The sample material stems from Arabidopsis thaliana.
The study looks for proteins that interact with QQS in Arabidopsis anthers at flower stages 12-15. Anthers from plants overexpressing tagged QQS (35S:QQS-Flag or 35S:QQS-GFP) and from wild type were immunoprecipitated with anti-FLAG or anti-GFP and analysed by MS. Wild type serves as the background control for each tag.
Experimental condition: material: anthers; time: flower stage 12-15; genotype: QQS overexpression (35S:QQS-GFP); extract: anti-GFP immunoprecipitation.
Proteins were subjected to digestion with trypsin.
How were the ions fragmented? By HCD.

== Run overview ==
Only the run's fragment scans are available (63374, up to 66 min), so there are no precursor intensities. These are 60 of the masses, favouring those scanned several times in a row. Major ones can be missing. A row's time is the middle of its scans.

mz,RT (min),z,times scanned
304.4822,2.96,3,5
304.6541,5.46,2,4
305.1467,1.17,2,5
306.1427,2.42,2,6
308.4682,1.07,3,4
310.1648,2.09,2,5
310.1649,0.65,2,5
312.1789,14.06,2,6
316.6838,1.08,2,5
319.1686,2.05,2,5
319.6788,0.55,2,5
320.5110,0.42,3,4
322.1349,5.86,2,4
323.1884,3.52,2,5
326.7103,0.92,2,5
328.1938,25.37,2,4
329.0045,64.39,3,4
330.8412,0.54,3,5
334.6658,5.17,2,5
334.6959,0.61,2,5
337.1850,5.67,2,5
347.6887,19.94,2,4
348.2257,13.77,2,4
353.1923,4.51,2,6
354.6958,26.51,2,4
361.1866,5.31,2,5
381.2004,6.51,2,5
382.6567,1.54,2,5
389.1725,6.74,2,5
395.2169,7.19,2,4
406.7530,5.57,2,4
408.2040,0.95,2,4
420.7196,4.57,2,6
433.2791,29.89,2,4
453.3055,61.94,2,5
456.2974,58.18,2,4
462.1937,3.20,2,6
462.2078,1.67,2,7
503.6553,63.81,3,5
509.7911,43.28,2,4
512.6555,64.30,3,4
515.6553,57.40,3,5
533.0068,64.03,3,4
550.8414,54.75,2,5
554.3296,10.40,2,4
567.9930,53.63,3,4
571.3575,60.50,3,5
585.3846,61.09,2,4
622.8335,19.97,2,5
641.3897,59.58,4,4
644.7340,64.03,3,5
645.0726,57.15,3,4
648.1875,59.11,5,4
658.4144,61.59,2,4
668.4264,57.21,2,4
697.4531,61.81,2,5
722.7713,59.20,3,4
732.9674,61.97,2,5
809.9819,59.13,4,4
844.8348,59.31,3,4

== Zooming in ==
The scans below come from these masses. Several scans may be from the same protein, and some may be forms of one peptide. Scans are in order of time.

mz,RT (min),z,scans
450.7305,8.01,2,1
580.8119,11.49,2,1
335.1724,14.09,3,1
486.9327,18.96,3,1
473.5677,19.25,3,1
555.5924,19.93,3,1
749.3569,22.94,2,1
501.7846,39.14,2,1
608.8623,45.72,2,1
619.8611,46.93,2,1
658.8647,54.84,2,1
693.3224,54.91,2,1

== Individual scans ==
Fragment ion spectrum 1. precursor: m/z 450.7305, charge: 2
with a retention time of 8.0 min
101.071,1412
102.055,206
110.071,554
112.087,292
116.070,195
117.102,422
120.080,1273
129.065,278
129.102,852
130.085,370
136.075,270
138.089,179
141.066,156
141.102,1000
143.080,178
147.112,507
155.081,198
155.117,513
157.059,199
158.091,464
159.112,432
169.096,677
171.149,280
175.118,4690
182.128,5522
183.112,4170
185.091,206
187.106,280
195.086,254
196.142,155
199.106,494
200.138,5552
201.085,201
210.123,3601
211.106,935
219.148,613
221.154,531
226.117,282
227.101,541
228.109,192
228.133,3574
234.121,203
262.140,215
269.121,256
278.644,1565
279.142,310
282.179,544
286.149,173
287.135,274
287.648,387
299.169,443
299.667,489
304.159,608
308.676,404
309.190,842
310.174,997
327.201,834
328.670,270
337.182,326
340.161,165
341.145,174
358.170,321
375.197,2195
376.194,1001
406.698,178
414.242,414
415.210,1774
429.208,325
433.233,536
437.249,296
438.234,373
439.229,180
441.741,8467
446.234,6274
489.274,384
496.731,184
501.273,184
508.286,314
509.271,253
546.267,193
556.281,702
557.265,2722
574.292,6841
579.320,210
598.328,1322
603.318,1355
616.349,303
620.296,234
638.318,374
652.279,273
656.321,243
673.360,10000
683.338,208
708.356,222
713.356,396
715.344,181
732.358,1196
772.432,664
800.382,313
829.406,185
Proposed peptide: APENLSNR
Match confidence: high
Close rivals: none close
What each peak is:
- 175.118: y1 +R
- 376.194: y3 +SN
- 489.274: y4 +L
- 603.318: y5 +N
- 732.358: y6 +E
- 829.406: y7 +P
- 415.210: y7 2+
- 169.096: b2 +AP
- 158.091: y1-NH3
- 358.170: y6-NH3 2+
- 406.698: y7-NH3 2+
- 141.102: a2
- 102.055: E immonium
- 112.087: R-NH3 immonium
Likely co-fragmented peptide: QVVQAAER [z=2] - b2 228.133, y2 304.159, b3 327.201, y3 375.197, y4 446.234, y5 574.292, y6 673.360, y7 772.432

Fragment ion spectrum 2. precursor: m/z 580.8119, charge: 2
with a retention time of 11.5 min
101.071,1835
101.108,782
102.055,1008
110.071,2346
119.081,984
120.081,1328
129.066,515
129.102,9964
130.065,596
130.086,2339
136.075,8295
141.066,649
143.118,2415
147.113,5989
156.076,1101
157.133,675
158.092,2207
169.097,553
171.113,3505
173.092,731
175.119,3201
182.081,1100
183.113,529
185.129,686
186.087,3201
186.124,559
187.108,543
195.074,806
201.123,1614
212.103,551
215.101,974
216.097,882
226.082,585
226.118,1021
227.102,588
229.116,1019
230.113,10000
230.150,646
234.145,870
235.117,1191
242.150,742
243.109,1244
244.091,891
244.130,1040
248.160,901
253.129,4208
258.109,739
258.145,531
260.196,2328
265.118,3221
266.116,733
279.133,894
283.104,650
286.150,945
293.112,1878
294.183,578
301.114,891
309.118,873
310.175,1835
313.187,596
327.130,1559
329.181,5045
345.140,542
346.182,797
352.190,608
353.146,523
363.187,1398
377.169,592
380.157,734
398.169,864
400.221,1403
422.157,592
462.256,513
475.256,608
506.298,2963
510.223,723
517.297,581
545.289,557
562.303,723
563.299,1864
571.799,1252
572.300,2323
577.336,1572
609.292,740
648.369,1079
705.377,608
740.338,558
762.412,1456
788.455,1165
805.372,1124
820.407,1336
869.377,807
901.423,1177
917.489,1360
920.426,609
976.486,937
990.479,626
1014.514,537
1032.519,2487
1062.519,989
Proposed peptide: KDEGTIQELK
Match confidence: very high
Close rivals: none close
What each peak is:
- 147.113: y1 +K
- 260.196: y2 +L
- 517.297: y4 +QE
- 788.455: y7 +GTI
- 917.489: y8 +E
- 1032.519: y9 +D
- 244.130: b2 +KD
- 901.423: b8
- 1014.514: b9 +L
- 129.102: y1-H2O
- 130.086: y1-NH3
- 226.118: b2-H2O
- 227.102: b2-NH3
- 101.108: a1
- 572.300: p-NH3 2+
- 101.071: Q immonium
- 102.055: E immonium

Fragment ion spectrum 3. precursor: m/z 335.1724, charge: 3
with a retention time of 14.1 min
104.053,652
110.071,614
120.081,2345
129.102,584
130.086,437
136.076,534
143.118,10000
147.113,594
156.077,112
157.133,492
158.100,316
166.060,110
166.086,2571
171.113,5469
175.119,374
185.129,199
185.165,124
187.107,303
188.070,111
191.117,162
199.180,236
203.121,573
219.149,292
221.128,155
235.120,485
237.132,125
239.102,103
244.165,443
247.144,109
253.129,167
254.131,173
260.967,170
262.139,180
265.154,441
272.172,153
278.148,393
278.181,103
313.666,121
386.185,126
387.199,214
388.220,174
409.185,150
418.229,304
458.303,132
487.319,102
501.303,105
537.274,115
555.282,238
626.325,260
Proposed peptide: MVFAHGVDK
Match confidence: very high
Close rivals: none close
What each peak is:
- 147.113: y1 +K
- 262.139: y2 +D
- 418.229: y4 +GV
- 555.282: y5 +H
- 278.148: y5 2+
- 626.325: y6 +A
- 313.666: y6 2+
- 387.199: y7 2+ +F
- 129.102: y1-H2O
- 130.086: y1-NH3
- 537.274: y5-H2O
- 203.121: a2
- 409.185: int(HGVD)
- 104.053: M immonium
- 110.071: H immonium
- 120.081: F immonium

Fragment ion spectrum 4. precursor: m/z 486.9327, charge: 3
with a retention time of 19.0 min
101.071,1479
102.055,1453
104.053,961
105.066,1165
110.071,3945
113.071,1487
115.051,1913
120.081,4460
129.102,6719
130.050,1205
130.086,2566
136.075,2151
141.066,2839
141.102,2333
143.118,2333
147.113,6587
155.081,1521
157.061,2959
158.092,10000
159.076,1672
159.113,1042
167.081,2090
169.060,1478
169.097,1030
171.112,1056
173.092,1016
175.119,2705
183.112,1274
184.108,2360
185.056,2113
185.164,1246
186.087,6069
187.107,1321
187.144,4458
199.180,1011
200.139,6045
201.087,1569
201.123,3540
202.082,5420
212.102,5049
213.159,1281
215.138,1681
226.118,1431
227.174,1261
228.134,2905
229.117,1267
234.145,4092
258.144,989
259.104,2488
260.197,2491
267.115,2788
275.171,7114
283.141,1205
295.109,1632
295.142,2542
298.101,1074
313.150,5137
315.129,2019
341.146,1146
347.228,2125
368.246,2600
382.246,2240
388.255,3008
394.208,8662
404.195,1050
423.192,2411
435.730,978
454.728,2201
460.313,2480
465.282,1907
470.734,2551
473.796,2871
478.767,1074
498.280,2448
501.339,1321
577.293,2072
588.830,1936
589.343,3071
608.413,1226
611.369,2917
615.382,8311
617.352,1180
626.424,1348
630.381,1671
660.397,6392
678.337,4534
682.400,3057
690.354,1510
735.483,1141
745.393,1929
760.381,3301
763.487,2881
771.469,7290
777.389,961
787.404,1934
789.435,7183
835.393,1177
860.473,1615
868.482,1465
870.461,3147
Proposed peptide: APGGPPSNVAISHVR
Match confidence: moderate
Close rivals: none close
What each peak is:
- 175.119: y1 +R
- 498.280: y4 +SHV
- 611.369: y5 +I
- 682.400: y6 +A
- 588.830: y11 2+
- 169.097: b2 +AP
- 226.118: b3 +G
- 283.141: b4 +G
- 777.389: b9
- 158.092: y1-NH3
- 141.102: a2
- 110.071: H immonium

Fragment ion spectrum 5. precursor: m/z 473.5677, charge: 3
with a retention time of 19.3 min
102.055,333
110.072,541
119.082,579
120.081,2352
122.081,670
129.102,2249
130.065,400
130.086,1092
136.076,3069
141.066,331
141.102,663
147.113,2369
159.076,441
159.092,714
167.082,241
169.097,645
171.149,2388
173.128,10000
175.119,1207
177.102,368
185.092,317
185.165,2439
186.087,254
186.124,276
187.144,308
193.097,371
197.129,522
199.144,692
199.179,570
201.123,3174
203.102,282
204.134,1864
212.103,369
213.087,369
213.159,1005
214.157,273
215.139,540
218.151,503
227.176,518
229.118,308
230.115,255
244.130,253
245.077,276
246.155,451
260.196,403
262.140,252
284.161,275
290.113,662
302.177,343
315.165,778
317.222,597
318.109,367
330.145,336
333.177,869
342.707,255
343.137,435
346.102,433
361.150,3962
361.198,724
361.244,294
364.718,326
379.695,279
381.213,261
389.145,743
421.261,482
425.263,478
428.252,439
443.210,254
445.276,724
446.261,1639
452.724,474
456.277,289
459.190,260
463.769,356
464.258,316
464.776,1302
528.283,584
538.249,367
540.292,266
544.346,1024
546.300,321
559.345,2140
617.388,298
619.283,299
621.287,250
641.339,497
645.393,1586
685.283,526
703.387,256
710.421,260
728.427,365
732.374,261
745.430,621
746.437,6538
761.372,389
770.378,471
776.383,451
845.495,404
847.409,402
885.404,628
Proposed peptide: VITGYDETDLHR
Match confidence: high
Close rivals: none close
What each peak is:
- 175.119: y1 +R
- 425.263: y3 +LH
- 540.292: y4 +D
- 641.339: y5 +T
- 770.378: y6 +E
- 885.404: y7 +D
- 443.210: y7 2+
- 213.159: b2 +VI
- 185.165: a2
- 102.055: E immonium
- 110.072: H immonium
- 136.076: Y immonium

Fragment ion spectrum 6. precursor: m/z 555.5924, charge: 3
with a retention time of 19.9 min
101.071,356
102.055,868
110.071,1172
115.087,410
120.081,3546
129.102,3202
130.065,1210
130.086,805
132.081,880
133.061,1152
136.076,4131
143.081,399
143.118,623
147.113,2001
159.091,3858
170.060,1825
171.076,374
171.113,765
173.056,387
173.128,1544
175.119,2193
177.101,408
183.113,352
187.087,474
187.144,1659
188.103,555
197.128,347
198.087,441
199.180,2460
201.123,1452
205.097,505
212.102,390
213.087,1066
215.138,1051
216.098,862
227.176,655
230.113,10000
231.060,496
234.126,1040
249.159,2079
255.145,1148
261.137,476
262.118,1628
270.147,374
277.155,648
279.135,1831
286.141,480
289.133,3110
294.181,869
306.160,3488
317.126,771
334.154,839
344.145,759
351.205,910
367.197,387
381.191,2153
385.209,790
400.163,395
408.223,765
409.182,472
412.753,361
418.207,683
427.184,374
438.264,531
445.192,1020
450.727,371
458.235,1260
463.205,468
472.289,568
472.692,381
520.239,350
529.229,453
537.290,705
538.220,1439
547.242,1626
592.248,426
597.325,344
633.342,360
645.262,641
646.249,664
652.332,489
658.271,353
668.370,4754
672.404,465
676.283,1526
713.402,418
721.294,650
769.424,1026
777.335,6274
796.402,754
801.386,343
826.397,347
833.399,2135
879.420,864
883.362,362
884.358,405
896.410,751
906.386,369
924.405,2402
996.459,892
Proposed peptide: KPEEIAFEEEC[Carbamidomethyl]QR
Match confidence: high
Close rivals: none close
What each peak is:
- 175.119: y1 +R
- 463.205: y3 +C[Carbamidomethyl]Q
- 592.248: y4 +E
- 721.294: y5 +E
- 597.325: b5
- 668.370: b6 +A
- 408.223: b7 2+ +F
- 101.071: Q immonium
- 102.055: E immonium
- 120.081: F immonium

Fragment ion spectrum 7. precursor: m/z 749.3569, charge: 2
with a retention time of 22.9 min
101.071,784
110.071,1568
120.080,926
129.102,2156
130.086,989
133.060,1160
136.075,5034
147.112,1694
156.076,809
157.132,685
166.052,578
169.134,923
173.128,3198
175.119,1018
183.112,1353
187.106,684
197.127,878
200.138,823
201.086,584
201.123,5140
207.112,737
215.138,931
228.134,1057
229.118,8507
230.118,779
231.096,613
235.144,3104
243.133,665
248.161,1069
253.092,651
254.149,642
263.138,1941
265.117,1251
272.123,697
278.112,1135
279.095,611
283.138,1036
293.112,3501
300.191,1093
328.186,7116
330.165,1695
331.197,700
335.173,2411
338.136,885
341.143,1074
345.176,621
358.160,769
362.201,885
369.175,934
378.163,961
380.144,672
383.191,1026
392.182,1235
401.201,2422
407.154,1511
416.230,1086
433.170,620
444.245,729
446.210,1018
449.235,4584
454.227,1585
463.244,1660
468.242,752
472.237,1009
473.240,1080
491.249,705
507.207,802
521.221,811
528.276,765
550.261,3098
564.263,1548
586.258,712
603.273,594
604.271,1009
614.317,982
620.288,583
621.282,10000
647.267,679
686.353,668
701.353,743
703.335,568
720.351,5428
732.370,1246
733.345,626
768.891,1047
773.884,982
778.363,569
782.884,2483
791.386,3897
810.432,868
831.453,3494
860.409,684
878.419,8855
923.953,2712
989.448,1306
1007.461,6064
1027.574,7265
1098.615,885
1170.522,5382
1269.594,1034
Proposed peptide: LDVYESAVGDSNTK
Match confidence: very high
Close rivals: none close
What each peak is:
- 147.112: y1 +K
- 248.161: y2 +T
- 362.201: y3 +N
- 449.235: y4 +S
- 564.263: y5 +D
- 621.282: y6 +G
- 720.351: y7 +V
- 791.386: y8 +A
- 878.419: y9 +S
- 1007.461: y10 +E
- 1170.522: y11 +Y
- 1269.594: y12 +V
- 229.118: b2 +LD
- 328.186: b3 +V
- 491.249: b4 +Y
- 620.288: b5 +E
- 778.363: b7 +SA
- 129.102: y1-H2O
- 130.086: y1-NH3
- 345.176: y3-NH3
- 603.273: y6-H2O
- 860.409: y9-H2O
- 989.448: y10-H2O
- 473.240: b4-H2O
- 201.123: a2
- 300.191: a3
- 228.134: int(AVG)
- 235.144: int(VY-CO)
- 263.138: int(VY)
- 265.117: int(YE-CO)
- 272.123: int(VGD)
- 293.112: int(YE)
- 378.163: int(DVY)
- 380.144: int(YES)
- 392.182: int(VYE)
- 507.207: int(DVYE)
- 136.075: Y immonium

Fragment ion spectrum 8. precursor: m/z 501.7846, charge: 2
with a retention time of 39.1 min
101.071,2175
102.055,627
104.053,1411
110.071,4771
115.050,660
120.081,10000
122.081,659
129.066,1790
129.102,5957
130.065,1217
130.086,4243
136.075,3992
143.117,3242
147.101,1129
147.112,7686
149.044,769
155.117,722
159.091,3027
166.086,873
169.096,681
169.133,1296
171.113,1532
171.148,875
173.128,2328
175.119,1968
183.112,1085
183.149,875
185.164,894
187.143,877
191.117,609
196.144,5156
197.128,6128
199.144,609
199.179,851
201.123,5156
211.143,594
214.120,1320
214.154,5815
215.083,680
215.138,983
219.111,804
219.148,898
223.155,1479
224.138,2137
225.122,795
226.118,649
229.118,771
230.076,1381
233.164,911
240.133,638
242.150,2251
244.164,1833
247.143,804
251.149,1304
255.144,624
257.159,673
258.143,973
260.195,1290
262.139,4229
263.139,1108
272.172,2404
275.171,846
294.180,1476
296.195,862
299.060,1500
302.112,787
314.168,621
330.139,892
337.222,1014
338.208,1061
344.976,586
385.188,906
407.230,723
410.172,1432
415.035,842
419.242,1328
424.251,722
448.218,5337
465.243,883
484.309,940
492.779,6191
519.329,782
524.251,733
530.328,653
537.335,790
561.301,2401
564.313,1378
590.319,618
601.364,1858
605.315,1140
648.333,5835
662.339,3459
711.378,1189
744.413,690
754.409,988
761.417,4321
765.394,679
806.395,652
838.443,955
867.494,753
Proposed peptide: QILSIWDK
Match confidence: very high
Close rivals: none close
What each peak is:
- 147.112: y1 +K
- 262.139: y2 +D
- 448.218: y3 +W
- 561.301: y4 +I
- 648.333: y5 +S
- 761.417: y6 +L
- 242.150: b2 +QI
- 129.102: y1-H2O
- 130.086: y1-NH3
- 224.138: b2-H2O
- 225.122: b2-NH3
- 337.222: b3-H2O
- 338.208: b3-NH3
- 424.251: b4-H2O
- 537.335: b5-H2O
- 838.443: b7-H2O
- 101.071: a1
- 214.154: a2
- 492.779: p-H2O 2+
- 159.091: W immonium
Likely co-fragmented peptide: HLDVVFFK [z=2] - b2 251.149, y2 294.180, b4 465.243, b5 564.313, b6 711.378, y6 754.409, y7 867.494

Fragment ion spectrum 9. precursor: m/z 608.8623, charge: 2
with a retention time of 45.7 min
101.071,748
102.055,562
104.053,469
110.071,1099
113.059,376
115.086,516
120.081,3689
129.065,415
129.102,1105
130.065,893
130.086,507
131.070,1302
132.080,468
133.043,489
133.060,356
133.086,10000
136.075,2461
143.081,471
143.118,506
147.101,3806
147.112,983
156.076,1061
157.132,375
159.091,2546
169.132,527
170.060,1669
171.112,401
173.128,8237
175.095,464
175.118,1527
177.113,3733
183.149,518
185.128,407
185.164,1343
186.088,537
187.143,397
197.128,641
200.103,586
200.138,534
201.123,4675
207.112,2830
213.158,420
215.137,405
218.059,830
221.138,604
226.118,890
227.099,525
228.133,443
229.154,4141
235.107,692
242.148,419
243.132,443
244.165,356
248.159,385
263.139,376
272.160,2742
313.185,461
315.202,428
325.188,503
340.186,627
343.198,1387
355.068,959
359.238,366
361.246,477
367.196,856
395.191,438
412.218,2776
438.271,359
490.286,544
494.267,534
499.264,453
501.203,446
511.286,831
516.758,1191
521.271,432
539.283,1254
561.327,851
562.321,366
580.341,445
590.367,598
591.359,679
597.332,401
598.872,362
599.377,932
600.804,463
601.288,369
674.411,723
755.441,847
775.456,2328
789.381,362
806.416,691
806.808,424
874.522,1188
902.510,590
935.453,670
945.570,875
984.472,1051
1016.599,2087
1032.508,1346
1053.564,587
Proposed peptide: SIAAVTLAETLK
Match confidence: very high
Close rivals: none close
What each peak is:
- 147.112: y1 +K
- 361.246: y3 +TL
- 490.286: y4 +E
- 561.327: y5 +A
- 674.411: y6 +L
- 775.456: y7 +T
- 874.522: y8 +V
- 945.570: y9 +A
- 1016.599: y10 +A
- 201.123: b2 +SI
- 272.160: b3 +A
- 343.198: b4 +A
- 129.102: y1-H2O
- 130.086: y1-NH3
- 325.188: b4-H2O
- 173.128: a2
- 244.165: a3
- 315.202: a4
- 242.148: int(AAV)
- 102.055: E immonium

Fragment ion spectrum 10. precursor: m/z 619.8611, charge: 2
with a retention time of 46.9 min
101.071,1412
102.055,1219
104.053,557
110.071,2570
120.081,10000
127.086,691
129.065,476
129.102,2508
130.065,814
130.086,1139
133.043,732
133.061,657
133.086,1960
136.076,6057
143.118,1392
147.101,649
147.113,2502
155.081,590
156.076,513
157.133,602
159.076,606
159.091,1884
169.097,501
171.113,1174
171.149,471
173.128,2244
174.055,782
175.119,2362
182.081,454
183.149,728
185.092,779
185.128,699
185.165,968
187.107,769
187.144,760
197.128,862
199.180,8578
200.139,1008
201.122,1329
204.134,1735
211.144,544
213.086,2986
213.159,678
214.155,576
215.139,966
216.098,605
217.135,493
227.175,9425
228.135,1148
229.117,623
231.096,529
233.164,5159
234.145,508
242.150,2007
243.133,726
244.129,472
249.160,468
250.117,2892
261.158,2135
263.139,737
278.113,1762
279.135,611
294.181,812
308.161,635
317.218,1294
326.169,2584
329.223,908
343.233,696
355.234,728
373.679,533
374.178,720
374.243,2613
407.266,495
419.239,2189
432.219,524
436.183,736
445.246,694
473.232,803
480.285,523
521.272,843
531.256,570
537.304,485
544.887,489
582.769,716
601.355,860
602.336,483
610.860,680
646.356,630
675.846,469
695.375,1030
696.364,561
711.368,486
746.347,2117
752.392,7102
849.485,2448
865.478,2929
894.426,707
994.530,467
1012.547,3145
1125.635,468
Proposed peptide: ILFIGGTGYIGK
Match confidence: very high
Close rivals: none close
What each peak is:
- 147.113: y1 +K
- 204.134: y2 +G
- 317.218: y3 +I
- 480.285: y4 +Y
- 537.304: y5 +G
- 695.375: y7 +GT
- 752.392: y8 +G
- 865.478: y9 +I
- 1012.547: y10 +F
- 1125.635: y11 +L
- 227.175: b2 +IL
- 374.243: b3 +F
- 129.102: y1-H2O
- 130.086: y1-NH3
- 187.107: y2-NH3
- 994.530: y10-H2O
- 199.180: a2
- 610.860: p-H2O 2+
- 143.118: int(IG-CO)
- 159.076: int(GT)
- 171.113: int(IG)
- 216.098: int(GGT)
- 228.135: int(IGG)
- 233.164: int(LF-CO)
- 261.158: int(LF)
- 120.081: F immonium
- 136.076: Y immonium

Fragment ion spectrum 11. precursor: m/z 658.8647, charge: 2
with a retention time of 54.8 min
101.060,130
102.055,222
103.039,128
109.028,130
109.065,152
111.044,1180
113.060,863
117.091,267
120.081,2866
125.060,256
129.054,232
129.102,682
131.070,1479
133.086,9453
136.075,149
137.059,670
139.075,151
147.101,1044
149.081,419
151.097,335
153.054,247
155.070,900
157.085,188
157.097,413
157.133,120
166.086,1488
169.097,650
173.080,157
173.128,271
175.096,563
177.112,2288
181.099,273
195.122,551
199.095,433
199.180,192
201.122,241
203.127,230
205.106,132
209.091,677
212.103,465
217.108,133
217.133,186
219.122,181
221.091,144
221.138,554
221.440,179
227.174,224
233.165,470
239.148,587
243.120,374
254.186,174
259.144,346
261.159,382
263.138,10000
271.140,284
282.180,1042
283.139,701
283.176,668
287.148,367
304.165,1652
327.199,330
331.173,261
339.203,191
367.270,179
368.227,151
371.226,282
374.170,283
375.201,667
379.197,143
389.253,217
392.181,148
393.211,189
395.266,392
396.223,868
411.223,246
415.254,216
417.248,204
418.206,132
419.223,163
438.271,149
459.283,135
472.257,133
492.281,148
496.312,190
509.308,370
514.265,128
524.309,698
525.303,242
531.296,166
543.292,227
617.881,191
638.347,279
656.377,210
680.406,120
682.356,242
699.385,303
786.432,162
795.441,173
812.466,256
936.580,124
Proposed peptide: GVFINPAIIEPF
Match confidence: very high
Close rivals: none close
What each peak is:
- 166.086: y1 +F
- 263.138: y2 +P
- 392.181: y3 +E
- 786.432: y7
- 157.097: b2 +GV
- 304.165: b3 +F
- 417.248: b4 +I
- 531.296: b5 +N
- 699.385: b7 +PA
- 812.466: b8 +I
- 374.170: y3-H2O
- 514.265: b5-NH3
- 682.356: b7-NH3
- 795.441: b8-NH3
- 129.102: a2
- 389.253: a4
- 282.180: int(PAI)
- 283.139: int(NPA)
- 375.201: int(FIN)
- 395.266: int(PAII)
- 396.223: int(INPA)
- 472.257: int(FINP)
- 524.309: int(PAIIE)
- 102.055: E immonium
- 120.081: F immonium

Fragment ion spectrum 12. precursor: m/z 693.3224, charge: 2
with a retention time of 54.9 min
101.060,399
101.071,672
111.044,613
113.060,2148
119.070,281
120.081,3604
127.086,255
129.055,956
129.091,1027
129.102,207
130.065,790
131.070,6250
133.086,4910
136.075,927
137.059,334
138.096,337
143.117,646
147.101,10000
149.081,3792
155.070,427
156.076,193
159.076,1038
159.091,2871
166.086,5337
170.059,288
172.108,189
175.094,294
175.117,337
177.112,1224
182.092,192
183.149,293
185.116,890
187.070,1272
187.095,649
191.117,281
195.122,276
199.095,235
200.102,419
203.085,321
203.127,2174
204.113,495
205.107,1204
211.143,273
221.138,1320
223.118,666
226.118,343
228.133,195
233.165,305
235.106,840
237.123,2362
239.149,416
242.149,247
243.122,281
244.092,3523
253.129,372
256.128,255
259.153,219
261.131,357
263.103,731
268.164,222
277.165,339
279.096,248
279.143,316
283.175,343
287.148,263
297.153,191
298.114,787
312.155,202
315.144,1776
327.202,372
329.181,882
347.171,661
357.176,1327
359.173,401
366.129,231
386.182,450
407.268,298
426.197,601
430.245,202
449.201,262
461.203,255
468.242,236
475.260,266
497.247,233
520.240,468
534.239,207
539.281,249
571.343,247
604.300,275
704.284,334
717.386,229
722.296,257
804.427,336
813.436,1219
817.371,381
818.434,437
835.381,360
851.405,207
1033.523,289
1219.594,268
Proposed peptide: DAGLYDSIWQAF
Match confidence: very high
Close rivals: none close
What each peak is:
- 166.086: y1 +F
- 237.123: y2 +A
- 187.070: b2 +DA
- 244.092: b3 +G
- 357.176: b4 +L
- 520.240: b5 +Y
- 722.296: b7 +DS
- 835.381: b8 +I
- 347.171: y3-H2O
- 534.239: y4-NH3
- 704.284: b7-H2O
- 817.371: b8-H2O
- 159.076: a2
- 329.181: a4
- 242.149: int(AGL)
- 366.129: int(YDS)
- 386.182: int(WQA)
- 449.201: int(GLYD)
- 101.071: Q immonium
- 120.081: F immonium
- 136.075: Y immonium
- 159.091: W immonium

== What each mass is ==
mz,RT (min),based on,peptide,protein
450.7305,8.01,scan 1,APENLSNR,Signal recognition particle subunit SRP68 (A0A654GEA1)
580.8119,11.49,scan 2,KDEGTIQELK,Signal recognition particle subunit SRP68 (A0A654GEA1)
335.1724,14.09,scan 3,MVFAHGVDK,PATL1
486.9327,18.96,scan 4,APGGPPSNVAISHVR (uncertain),"FLN1, if the peptide is right"
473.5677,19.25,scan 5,VITGYDETDLHR,SPS1
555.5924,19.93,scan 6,KPEEIAFEEEC[Carbamidomethyl]QR,Signal recognition particle subunit SRP68 (A0A654GEA1)
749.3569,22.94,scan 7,LDVYESAVGDSNTK,Signal recognition particle subunit SRP68 (A0A654GEA1)
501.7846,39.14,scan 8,QILSIWDK,At3g59480
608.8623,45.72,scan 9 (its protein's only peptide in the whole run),SIAAVTLAETLK,KTI12 (rests on one peptide)
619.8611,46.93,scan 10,ILFIGGTGYIGK,PCBER1
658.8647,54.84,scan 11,GVFINPAIIEPF,SPS1
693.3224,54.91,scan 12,DAGLYDSIWQAF,GMP synthase [glutamine-hydrolyzing] (Q9CAD1)

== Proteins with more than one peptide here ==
- Scans 1, 2, 6 and 7: 4 peptides of Signal recognition particle subunit SRP68 (At5g61970, A0A654GEA1). These scans cover residues 415-427, 477-486, 510-517 and 539-552 of its 605 residues.
- Scans 5 and 11: 2 peptides of Sucrose-phosphate synthase 1 (SPS1, Q94BT0). These scans cover residues 48-59 and 570-581 of its 1043 residues.